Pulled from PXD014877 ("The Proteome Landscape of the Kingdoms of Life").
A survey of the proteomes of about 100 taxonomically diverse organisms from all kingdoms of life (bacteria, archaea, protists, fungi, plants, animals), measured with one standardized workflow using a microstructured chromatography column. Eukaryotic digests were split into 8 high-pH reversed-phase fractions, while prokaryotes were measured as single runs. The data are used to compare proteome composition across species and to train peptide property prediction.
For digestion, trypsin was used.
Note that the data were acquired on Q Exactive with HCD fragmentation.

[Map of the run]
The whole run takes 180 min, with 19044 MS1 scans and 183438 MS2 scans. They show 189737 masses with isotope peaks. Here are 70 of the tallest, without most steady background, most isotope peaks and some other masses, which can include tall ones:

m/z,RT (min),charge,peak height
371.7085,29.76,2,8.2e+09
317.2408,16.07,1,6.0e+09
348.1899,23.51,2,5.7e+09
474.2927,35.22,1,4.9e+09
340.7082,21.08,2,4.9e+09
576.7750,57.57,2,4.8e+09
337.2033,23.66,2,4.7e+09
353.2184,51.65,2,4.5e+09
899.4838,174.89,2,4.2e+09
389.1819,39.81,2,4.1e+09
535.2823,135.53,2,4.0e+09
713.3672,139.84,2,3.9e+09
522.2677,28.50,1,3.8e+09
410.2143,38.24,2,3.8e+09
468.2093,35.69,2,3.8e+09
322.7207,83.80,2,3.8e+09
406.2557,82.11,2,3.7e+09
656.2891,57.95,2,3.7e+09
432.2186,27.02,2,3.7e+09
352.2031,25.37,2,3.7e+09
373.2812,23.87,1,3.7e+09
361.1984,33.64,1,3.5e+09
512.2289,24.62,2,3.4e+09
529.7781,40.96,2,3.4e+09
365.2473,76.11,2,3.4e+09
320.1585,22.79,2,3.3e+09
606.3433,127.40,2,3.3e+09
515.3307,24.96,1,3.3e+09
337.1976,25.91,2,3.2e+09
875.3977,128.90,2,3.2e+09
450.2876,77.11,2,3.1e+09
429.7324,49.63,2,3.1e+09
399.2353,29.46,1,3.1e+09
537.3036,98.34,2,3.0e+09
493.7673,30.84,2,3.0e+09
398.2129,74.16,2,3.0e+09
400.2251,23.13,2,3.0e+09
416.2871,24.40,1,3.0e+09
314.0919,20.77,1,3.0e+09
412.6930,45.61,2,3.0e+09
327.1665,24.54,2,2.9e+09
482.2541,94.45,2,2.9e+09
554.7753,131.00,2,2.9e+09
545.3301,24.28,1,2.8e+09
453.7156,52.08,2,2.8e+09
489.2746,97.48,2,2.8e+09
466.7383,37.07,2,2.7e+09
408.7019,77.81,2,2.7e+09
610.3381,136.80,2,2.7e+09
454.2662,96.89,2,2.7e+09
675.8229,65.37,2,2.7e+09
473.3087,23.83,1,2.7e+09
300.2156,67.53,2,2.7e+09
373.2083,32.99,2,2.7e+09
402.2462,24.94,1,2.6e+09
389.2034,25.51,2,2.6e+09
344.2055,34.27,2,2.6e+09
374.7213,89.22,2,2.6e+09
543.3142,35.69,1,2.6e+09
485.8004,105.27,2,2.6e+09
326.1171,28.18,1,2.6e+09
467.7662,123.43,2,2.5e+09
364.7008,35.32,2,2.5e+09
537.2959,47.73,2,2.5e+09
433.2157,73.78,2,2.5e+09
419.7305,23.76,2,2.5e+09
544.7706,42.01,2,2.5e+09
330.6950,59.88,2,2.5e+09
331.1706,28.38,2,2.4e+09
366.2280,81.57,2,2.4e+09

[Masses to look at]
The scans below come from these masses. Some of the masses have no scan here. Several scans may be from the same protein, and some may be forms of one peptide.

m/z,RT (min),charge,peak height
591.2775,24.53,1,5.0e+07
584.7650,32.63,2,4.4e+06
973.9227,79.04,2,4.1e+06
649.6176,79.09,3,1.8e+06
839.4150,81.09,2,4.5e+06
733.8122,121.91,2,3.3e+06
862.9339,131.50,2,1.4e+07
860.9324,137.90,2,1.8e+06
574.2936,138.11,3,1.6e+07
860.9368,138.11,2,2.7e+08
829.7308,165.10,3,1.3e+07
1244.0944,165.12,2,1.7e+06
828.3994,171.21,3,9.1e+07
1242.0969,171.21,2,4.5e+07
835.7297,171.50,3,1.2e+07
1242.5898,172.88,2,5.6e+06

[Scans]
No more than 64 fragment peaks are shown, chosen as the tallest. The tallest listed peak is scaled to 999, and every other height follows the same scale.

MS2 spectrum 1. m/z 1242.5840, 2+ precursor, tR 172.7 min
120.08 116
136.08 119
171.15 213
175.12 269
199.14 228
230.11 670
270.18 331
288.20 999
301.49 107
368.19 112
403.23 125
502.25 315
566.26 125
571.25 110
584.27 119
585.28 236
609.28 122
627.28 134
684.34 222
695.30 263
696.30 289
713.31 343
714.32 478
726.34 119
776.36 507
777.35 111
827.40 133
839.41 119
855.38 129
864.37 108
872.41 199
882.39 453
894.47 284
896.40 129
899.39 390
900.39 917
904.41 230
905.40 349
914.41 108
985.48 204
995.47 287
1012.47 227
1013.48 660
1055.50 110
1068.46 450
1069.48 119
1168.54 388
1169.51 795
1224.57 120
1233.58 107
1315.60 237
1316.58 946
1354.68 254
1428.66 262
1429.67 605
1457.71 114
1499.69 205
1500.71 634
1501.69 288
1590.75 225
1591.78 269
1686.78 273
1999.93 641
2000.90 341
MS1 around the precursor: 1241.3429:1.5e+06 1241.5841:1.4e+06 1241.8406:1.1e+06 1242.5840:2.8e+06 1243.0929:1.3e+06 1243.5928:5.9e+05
What it could be:
1. VVAAGSPTDWALFTYEGNSN[Deamidated]DLR - moderate
2. VVAAGSPTDWALFTYEGN[Deamidated]SNDLR - very low
Protein: Drebrin like (DBNL, A0A8V0Z2V6)
Assigned peaks, assuming the first:
120.08	imm(F)
136.08	imm(Y)
171.15	a2+
175.12	y1+
199.14	b2+
270.18	b3+
288.20	y2+
403.23	y3+
571.25	PTDWA internal
776.36	y7+
905.40	y8+
1068.46	y9+
1169.51	y10+
1233.58	parent-H2O++
1316.58	y11+
1429.67	y12+
1500.71	y13+
1686.78	y14+
1999.93	y17+

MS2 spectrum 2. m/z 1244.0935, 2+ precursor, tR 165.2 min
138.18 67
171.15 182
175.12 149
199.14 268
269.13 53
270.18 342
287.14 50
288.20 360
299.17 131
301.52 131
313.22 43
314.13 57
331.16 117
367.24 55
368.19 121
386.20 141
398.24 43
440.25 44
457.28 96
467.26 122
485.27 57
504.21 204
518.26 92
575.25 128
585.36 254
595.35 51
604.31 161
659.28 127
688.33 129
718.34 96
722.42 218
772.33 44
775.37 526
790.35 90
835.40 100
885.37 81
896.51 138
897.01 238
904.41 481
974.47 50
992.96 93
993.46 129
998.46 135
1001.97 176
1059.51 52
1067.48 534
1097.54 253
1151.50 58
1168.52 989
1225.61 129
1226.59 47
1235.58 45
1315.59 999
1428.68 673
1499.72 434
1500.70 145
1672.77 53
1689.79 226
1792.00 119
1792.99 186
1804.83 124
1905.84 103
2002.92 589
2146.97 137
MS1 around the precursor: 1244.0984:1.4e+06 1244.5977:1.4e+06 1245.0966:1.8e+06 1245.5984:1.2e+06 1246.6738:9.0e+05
What it could be:
1. VVAAGSPTDW[Trp->Kynurenin]ALFTYEGNSNDLR - high
Protein: Drebrin like (DBNL, A0A8V0Z2V6)
Assigned peaks:
171.15	a2+
175.12	y1+
199.14	b2+
270.18	b3+
287.14	AAGS internal
288.20	y2+
299.17	VAAG internal
314.13	PTD internal
386.20	y3-NH3+
398.24	b5+
457.28	a6+
467.26	b6-H2O+
485.27	b6+
504.21	PTDW[Trp->Kynurenin] internal
575.25	PTDW[Trp->Kynurenin]A internal
604.31	y5+
688.33	PTDW[Trp->Kynurenin]AL internal
718.34	y6+
775.37	y7+
904.41	y8+
992.96	y17-H2O++
993.46	y17-NH3++
1001.97	y17++
1059.51	b11+
1067.48	y9+
1151.50	y10-NH3+
1168.52	y10+
1235.58	parent-NH3++
1315.59	y11+
1428.68	y12+
1499.72	y13+
1672.77	y14-NH3+
1689.79	y14+
1804.83	y15+
1905.84	y16+
2002.92	y17+
2146.97	y19+

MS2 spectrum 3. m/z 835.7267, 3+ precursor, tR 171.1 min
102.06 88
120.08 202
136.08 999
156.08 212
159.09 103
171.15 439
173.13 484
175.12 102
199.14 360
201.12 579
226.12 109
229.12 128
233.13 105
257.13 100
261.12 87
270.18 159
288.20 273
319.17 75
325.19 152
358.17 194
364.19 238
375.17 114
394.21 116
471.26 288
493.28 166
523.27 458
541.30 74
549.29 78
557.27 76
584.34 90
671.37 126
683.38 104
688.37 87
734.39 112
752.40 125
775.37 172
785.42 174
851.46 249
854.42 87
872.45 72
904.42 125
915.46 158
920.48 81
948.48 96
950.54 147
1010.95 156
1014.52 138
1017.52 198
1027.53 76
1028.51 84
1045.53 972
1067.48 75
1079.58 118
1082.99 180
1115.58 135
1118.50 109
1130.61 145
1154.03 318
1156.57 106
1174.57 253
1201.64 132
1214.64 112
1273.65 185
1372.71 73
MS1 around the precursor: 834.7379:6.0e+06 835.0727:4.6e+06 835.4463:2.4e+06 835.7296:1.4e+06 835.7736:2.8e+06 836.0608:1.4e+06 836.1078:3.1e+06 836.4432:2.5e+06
What it could be:
1. VVAAGSPTDWALFTYEGNSNDLR + a sodium ion in place of a proton (+21.982 Da) (site open) - low
Protein: Drebrin like (DBNL, A0A8V0Z2V6), if the peptide is right
Assigned peaks:
102.06	imm(E)
120.08	imm(F)
136.08	imm(Y)
159.09	imm(W)
171.15	a2+
175.12	y1+
199.14	b2+
270.18	b3+
288.20	y2+
683.38	b8+
775.37	y7+
904.42	y8+
1010.95	y17++
1067.48	y9+
1082.99	y19++
1118.50	y20++
1154.03	y21++

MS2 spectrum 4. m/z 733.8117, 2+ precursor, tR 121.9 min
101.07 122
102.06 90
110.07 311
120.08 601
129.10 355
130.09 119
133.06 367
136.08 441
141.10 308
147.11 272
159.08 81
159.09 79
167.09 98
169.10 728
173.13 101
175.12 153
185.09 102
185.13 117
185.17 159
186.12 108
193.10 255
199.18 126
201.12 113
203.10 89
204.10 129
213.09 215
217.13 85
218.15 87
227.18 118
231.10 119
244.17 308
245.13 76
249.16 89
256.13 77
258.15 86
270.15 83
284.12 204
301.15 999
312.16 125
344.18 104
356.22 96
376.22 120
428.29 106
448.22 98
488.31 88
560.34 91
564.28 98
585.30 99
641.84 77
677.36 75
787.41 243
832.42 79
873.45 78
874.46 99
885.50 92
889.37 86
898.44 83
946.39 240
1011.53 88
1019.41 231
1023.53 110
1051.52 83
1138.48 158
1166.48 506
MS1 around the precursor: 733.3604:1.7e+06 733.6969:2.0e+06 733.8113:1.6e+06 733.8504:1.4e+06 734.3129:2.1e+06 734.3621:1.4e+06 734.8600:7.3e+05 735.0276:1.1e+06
What it could be:
1. GYGPDGHFGMFPAN - moderate
Protein: Drebrin like (DBNL, A0A8V0Z2V6), if the peptide is right
Assigned peaks:
110.07	imm(H)
120.08	imm(F)
133.06	y1+
136.08	imm(Y)
193.10	a2+
204.10	y2+
284.12	y3-NH3+
301.15	y3+
448.22	y4+
1019.41	b10+
1138.48	a11+
1166.48	b11+

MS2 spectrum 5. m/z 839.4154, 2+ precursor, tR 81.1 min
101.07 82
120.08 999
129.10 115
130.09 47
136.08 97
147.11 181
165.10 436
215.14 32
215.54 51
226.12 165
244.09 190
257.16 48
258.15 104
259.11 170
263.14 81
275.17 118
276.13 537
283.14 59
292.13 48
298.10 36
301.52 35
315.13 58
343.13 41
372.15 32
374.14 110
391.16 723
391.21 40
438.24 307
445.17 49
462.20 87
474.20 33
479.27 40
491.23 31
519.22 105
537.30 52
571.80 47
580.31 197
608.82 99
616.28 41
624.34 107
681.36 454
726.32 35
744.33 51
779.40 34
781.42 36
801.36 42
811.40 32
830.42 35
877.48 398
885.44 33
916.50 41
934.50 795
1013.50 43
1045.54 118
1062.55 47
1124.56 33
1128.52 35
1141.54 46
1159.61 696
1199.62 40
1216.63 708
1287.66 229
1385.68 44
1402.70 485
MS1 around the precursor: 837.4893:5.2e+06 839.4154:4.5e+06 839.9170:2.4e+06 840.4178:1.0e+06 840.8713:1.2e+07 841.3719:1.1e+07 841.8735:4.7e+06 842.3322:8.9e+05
What it could be:
1. FQDAGPQGPVGSVYQK - very high
Protein: Drebrin like (DBNL, A0A8V0Z2V6)
Assigned peaks:
101.07	imm(Q)
120.08	imm(F)
129.10	y1-H2O+
130.09	y1-NH3+
136.08	imm(Y)
147.11	y1+
226.12	PQ internal
244.09	QD internal
257.16	y2-H2O+
258.15	y2-NH3+
259.11	b2-NH3+
263.14	VY internal
275.17	y2+
276.13	b2+
283.14	GPQ internal
292.13	YQ internal
315.13	QDA internal
372.15	QDAG internal
374.14	b3-NH3+
391.16	b3+
438.24	y3+
445.17	b4-NH3+
462.20	b4+
491.23	a5+
519.22	b5+
537.30	y4+
571.80	y11-NH3++
580.31	y11++
608.82	y12++
616.28	b6+
624.34	y5+
681.36	y6+
726.32	b7-H2O+
744.33	b7+
801.36	b8+
877.48	y8+
934.50	y9+
1045.54	y10-NH3+
1062.55	y10+
1159.61	y11+
1216.63	y12+
1287.66	y13+
1385.68	y14-NH3+
1402.70	y14+

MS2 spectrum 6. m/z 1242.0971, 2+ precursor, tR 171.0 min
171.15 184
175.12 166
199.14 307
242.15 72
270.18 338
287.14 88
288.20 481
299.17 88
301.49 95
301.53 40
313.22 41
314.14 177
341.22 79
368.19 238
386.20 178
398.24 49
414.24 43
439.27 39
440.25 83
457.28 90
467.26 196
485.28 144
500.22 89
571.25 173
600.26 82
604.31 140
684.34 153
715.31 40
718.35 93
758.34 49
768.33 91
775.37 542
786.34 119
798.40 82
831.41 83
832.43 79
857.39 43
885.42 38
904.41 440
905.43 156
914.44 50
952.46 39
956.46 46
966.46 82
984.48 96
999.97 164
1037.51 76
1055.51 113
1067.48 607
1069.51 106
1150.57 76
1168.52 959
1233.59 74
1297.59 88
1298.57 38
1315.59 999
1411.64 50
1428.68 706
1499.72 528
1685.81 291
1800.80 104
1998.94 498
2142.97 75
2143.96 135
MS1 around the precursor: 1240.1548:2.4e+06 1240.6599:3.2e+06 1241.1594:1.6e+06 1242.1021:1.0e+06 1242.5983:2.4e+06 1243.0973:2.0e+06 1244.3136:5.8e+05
Against scan 2, the neutral mass is about 3.99 Da lighter. Recurring here: scan 2's y6+, y7+, y8+, y9+, y10+, y11+, y12+ and y13+. Shifted by that mass, divided by the ion's charge: that scan's b11+ to 1055.51, y14+ to 1685.81, y15+ to 1800.80, y17+ to 1998.94, y17++ to 999.97.
What it could be:
1. VVAAGSPTDWALFTYEGNSNDLR - very high
Protein: Drebrin like (DBNL, A0A8V0Z2V6)
Assigned peaks:
171.15	a2+
175.12	y1+
199.14	b2+
242.15	VAA internal
270.18	b3+
287.14	AAGS internal
288.20	y2+
299.17	VAAG internal
313.22	a4+
314.14	PTD internal
341.22	b4+
386.20	y3-NH3+
398.24	b5+
457.28	a6+
467.26	b6-H2O+
485.28	b6+
500.22	PTDW internal
604.31	y5+
684.34	PTDWAL internal
718.35	y6+
758.34	y7-NH3+
775.37	y7+
798.40	b9+
904.41	y8+
966.46	b10-H2O+
984.48	b10+
999.97	y17++
1037.51	b11-H2O+
1055.51	b11+
1067.48	y9+
1168.52	y10+
1233.59	parent-NH3++
1297.59	y11-H2O+
1298.57	y11-NH3+
1315.59	y11+
1411.64	y12-NH3+
1428.68	y12+
1499.72	y13+
1685.81	y14+
1800.80	y15+
1998.94	y17+
2142.97	y19+
2143.96	y19+ M+1

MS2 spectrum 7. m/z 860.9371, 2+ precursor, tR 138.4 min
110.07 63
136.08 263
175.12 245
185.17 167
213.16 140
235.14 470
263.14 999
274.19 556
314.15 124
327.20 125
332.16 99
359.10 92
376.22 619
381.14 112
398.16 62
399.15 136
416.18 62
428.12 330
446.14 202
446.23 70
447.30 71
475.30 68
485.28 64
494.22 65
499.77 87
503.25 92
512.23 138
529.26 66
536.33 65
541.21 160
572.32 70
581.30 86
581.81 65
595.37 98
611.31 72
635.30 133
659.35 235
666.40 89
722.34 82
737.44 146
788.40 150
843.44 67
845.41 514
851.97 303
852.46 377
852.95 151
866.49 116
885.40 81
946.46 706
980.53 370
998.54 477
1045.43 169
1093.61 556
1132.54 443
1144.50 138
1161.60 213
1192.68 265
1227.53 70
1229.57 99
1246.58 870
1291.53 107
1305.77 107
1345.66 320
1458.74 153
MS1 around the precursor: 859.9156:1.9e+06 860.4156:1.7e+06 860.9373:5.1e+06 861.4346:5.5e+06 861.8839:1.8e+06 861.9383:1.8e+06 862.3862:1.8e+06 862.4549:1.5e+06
What it could be:
1. YVLVNWTGEGVNDVR - very high
Protein: Drebrin like (DBNL, A0A8V0Z2V6)
Assigned peaks:
136.08	imm(Y)
175.12	y1+
185.17	VL-CO internal
213.16	VL internal
235.14	a2+
263.14	b2+
274.19	y2+
327.20	LVN internal
376.22	b3+
447.30	a4+
475.30	b4+
503.25	y4+
659.35	y6+
788.40	y7+
845.41	y8+
946.46	y9+
1132.54	y10+
1229.57	y11-NH3+
1246.58	y11+
1345.66	y12+
1458.74	y13+
Likely interfering peptide: QGTELVLNEAAGHLLR [z=2] - b4+ 416.18, b5+ 529.26, y5+ 595.37, y6+ 666.40, y7+ 737.44, y8+ 866.49, y9+ 980.53, y10+ 1093.61, y11+ 1192.68, y12+ 1305.77

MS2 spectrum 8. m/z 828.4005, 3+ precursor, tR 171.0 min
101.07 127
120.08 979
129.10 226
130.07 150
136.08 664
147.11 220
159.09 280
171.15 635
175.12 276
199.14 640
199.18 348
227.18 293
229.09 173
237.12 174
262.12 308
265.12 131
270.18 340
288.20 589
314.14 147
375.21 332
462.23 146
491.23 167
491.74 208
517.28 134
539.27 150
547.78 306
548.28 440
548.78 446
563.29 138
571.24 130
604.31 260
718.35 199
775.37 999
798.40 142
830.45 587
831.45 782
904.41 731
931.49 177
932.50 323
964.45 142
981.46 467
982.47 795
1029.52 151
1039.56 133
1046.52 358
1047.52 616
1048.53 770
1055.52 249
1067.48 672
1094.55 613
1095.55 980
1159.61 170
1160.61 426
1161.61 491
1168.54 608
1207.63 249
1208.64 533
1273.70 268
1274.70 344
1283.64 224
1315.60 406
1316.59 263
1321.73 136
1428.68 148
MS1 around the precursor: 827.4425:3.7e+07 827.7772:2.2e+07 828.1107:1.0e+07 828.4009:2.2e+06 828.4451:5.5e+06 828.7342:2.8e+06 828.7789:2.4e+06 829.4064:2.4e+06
The same neutral mass as scan 6, at another charge and at about the same time. Recurring here: that scan's y2+, y5+, y6+, y7+, y8+, y9+, y11+ and y12+.
What it could be:
1. VVAAGSPTDWALFTYEGNSNDLR - very high
Protein: Drebrin like (DBNL, A0A8V0Z2V6)
Assigned peaks:
120.08	imm(F)
136.08	imm(Y)
159.09	imm(W)
171.15	a2+
175.12	y1+
199.14	b2+
270.18	b3+
288.20	y2+
314.14	PTD internal
517.28	y4+
604.31	y5+
718.35	y6+
775.37	y7+
798.40	b9+
904.41	y8+
1055.52	b11+
1067.48	y9+
1315.60	y11+
1428.68	y12+
Likely interfering peptide: GVITHEDTQLIILDTPGLTSPMK [z=3] - y1+ 147.11, y3+ 375.21, y5+ 563.29, y8+ 830.45, y9+ 931.49, b9+ 981.46, y10+ 1046.52, b10+ 1094.55, y11+ 1159.61, b11+ 1207.63

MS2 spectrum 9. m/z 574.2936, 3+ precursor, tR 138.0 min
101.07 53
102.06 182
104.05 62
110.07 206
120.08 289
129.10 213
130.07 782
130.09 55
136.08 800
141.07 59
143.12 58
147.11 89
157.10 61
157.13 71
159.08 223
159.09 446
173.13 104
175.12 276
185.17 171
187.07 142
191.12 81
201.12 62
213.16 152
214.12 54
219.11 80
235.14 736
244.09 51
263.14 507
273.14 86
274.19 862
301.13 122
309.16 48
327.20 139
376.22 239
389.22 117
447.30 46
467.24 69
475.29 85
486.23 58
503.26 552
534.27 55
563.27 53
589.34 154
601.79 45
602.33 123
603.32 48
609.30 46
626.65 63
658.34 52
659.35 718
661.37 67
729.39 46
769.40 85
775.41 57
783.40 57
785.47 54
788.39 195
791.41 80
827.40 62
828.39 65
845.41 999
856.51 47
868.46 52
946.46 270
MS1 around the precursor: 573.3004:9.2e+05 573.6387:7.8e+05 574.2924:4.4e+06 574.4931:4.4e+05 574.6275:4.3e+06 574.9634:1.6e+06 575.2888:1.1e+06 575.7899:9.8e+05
The same neutral mass as scan 7, in a different charge state and at about the same time. The peaks in common include scan 7's b4+, y1+, y2+, y4+, y6+, y7+, y8+ and y9+.
What it could be:
1. YVLVNWTGEGVNDVR - very high
Protein: Drebrin like (DBNL, A0A8V0Z2V6)
Assigned peaks:
102.06	imm(E)
129.10	GV-CO internal
136.08	imm(Y)
141.07	TG-H2O internal
157.10	GV internal
159.08	TG internal
159.09	imm(W)
175.12	y1+
185.17	VL-CO internal
187.07	GE internal
213.16	VL internal
214.12	VN internal
235.14	a2+
244.09	GEG internal
263.14	b2+
273.14	NW-CO internal
274.19	y2+
301.13	NW internal
327.20	LVN internal
376.22	b3+
389.22	y3+
447.30	a4+
475.29	b4+
486.23	y4-NH3+
503.26	y4+
589.34	b5+
602.33	y5+
659.35	y6+
788.39	y7+
827.40	y8-H2O+
828.39	y8-NH3+
845.41	y8+
946.46	y9+

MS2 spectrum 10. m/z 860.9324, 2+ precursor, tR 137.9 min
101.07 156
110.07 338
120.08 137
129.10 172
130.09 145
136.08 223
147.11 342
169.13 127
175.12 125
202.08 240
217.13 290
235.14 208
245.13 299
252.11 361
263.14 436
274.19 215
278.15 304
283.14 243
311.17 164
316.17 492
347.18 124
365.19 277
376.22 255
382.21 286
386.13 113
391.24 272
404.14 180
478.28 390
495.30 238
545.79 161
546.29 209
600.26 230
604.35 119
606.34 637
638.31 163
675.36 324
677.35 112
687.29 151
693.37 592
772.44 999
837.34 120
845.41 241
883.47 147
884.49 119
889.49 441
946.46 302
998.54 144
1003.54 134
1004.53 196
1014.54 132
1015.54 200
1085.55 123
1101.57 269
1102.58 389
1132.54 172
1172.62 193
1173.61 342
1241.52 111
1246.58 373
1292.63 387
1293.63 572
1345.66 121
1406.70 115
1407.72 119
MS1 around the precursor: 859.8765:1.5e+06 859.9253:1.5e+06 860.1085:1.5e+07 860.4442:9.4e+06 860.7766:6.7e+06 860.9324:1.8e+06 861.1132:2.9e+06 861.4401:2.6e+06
Same neutral mass as scan 9, in a different charge state and at about the same time. The peaks in common include that scan's b2+, b3+, y1+, y2+, y8+ and y9+.
What it could be:
1. YVLVNWTGEGVNDVR - very high
Protein: Drebrin like (DBNL, A0A8V0Z2V6)
Assigned peaks:
136.08	imm(Y)
175.12	y1+
235.14	a2+
245.13	b2-H2O+
263.14	b2+
274.19	y2+
376.22	b3+
845.41	y8+
946.46	y9+
1132.54	y10+
1246.58	y11+
1345.66	y12+
Likely interfering peptide: HNLLQSPVNSSDIASNQPANVLMK [z=3] - y1+ 147.11, b2+ 252.11, y2+ 278.15, b3+ 365.19, y3+ 391.24, b4+ 478.28, y5+ 604.35, b5+ 606.34, b6+ 693.37, y7+ 772.44, b8+ 889.49, y9+ 1014.54, y10+ 1101.57, y11+ 1172.62, b12+ 1292.63

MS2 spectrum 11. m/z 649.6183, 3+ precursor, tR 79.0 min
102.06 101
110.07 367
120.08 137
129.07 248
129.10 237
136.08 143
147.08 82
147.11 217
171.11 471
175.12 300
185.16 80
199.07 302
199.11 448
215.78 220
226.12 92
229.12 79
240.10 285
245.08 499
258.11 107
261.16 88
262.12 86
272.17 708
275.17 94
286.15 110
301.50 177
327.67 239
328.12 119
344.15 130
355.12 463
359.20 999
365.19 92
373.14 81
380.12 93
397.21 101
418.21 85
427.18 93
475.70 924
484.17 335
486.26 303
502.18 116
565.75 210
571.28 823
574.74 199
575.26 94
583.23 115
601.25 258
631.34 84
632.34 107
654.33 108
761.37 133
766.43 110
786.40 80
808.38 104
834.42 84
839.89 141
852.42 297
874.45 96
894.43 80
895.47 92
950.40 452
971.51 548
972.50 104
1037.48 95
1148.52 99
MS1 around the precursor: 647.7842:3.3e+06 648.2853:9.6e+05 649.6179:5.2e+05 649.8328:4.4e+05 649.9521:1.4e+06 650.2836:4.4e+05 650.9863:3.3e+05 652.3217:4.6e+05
What it could be:
1. EQDEVPTPTPTT[Phospho]PDPSR - very high
Protein: Drebrin like (DBNL, A0A8V0Z2V6)
Assigned peaks:
102.06	a1+
171.11	PT-CO internal
175.12	y1+
199.11	PT internal
229.12	EV internal
240.10	b2-H2O+
245.08	DE internal
258.11	b2+
286.15	y5++
327.67	y6-H3PO4++
344.15	DEV internal
355.12	b3-H2O+
359.20	y3+
373.14	b3+
380.12	PTT[Phospho] internal
397.21	PTPT internal
427.18	y7++
475.70	y8++
484.17	b4-H2O+
502.18	b4+
565.75	y10-H2O++
571.28	y5+
574.74	y10++
583.23	b5-H2O+
601.25	b5+
654.33	y6-H3PO4+
852.42	y8-H3PO4+
950.40	y8+
1148.52	y10+

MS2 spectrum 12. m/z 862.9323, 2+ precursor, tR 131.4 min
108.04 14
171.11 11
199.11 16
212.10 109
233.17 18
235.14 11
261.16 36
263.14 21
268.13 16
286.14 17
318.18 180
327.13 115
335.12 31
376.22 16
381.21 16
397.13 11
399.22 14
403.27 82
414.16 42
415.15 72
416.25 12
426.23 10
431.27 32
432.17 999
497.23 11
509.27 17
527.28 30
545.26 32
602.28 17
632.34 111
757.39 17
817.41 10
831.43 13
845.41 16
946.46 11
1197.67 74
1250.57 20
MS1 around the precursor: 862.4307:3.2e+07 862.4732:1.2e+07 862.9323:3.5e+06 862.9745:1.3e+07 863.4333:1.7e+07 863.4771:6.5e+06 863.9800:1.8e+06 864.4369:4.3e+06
What it could be:
1. YVLVNW[Trp->Kynurenin]TGEGVNDVR - low
Protein: Drebrin like (DBNL, A0A8V0Z2V6), if the peptide is right
Assigned peaks:
235.14	a2+
263.14	b2+
376.22	b3+
845.41	y8+
946.46	y9+
1250.57	y11+

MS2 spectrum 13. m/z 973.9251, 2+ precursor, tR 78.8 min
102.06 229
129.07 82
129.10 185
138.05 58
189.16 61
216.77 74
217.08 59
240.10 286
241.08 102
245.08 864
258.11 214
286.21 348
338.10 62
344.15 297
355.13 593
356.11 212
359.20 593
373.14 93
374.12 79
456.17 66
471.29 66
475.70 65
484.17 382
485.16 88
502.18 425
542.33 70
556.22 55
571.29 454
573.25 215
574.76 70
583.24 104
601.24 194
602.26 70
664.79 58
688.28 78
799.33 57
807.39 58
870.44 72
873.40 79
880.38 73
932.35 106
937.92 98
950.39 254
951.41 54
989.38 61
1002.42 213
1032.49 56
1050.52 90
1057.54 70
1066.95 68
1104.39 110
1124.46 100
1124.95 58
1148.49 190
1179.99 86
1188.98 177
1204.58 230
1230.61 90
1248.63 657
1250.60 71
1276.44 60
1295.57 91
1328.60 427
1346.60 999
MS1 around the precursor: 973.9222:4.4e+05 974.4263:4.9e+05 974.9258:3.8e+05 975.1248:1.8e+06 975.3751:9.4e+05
Same neutral mass as scan 11, at another charge and at about the same time. Shared peaks include scan 11's b4+, b5+, y3+, y5+, y8+, y8++, y10+ and y10++.
What it could be:
1. EQDEVPTPTPTT[Phospho]PDPSR - moderate
2. EQDEVPTPTPT[Phospho]TPDPSR - very low
3. EQDEVPTPT[Phospho]PTTPDPSR - very low
Protein: Drebrin like (DBNL, A0A8V0Z2V6)
Assigned peaks, assuming the first:
102.06	a1+
217.08	DE-CO internal
240.10	b2-H2O+
241.08	b2-NH3+
245.08	DE internal
258.11	b2+
344.15	DEV internal
355.13	b3-H2O+
356.11	b3-NH3+
359.20	y3+
373.14	b3+
475.70	y8++
484.17	b4-H2O+
502.18	b4+
571.29	y5+
573.25	a5+
574.76	y10++
583.24	b5-H2O+
601.24	b5+
664.79	y12-H2O++
799.33	b7+
950.39	y8+
1050.52	y10-H3PO4+
1148.49	y10+
1248.63	y12-H3PO4+
1328.60	y12-H2O+
1346.60	y12+

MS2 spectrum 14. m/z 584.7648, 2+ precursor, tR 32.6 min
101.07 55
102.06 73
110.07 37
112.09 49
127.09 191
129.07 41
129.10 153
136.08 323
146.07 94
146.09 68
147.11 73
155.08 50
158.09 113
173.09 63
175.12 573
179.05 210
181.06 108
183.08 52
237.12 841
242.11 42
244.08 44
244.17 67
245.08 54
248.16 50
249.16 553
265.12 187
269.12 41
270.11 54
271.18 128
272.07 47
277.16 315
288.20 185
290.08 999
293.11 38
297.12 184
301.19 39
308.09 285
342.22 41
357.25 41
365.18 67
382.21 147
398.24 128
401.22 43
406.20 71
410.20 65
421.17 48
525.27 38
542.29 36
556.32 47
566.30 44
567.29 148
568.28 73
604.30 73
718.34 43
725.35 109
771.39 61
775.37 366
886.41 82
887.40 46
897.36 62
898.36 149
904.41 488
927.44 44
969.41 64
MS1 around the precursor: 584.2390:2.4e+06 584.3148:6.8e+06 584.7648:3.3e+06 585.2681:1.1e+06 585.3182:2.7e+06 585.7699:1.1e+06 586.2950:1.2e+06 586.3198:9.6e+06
Compared with scan 6, the neutral mass is about 1314.66 Da lighter. The peaks in common include that scan's y1+, y2+, y5+, y7+ and y8+.
What it could be:
1. TYEGNSNDLR - moderate
2. TYEGNSNDIR - very low
Protein: Drebrin like (DBNL, A0A8V0Z2V6)
Assigned peaks, assuming the first:
102.06	imm(E)
112.09	imm(R-NH3)
136.08	imm(Y)
158.09	y1-NH3+
175.12	y1+
237.12	a2+
265.12	b2+
271.18	y2-NH3+
288.20	y2+
604.30	y5+
775.37	y7+
886.41	y8-H2O+
904.41	y8+

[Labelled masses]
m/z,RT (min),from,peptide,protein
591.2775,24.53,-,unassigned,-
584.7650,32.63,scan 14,TYEGNSNDLR (I or L uncertain),DBNL
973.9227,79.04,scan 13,EQDEVPTPTPTT[Phospho]PDPSR (site uncertain),DBNL
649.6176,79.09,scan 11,EQDEVPTPTPTT[Phospho]PDPSR,DBNL
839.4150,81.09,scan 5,FQDAGPQGPVGSVYQK,DBNL
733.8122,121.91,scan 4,GYGPDGHFGMFPAN (uncertain),"DBNL, if the peptide is right"
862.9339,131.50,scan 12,YVLVNW[Trp->Kynurenin]TGEGVNDVR (only a guess),"DBNL, if the peptide is right"
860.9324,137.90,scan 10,YVLVNWTGEGVNDVR,DBNL
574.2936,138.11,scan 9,YVLVNWTGEGVNDVR,DBNL
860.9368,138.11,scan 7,YVLVNWTGEGVNDVR,DBNL
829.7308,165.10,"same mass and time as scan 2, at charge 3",VVAAGSPTDW[Trp->Kynurenin]ALFTYEGNSNDLR,DBNL
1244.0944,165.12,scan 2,VVAAGSPTDW[Trp->Kynurenin]ALFTYEGNSNDLR,DBNL
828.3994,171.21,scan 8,VVAAGSPTDWALFTYEGNSNDLR,DBNL
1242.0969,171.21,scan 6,VVAAGSPTDWALFTYEGNSNDLR,DBNL
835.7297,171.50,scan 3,"VVAAGSPTDWALFTYEGNSNDLR and a sodium ion in place of a proton (+21.982 Da), position not fixed by the fragments (only a guess)","DBNL, if the peptide is right"
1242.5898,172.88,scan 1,VVAAGSPTDWALFTYEGNSN[Deamidated]DLR (site uncertain),DBNL

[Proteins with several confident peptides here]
- Scans 1, 2, 5, 6, 7, 8, 9, 10, 11, 13 and 14: 5 peptides of Drebrin like (DBNL, A0A8V0Z2V6). These scans cover residues 19-41, 79-93, 149-164 and 321-337 of its 454 residues. Scans 3, 4 and 12 may belong here too.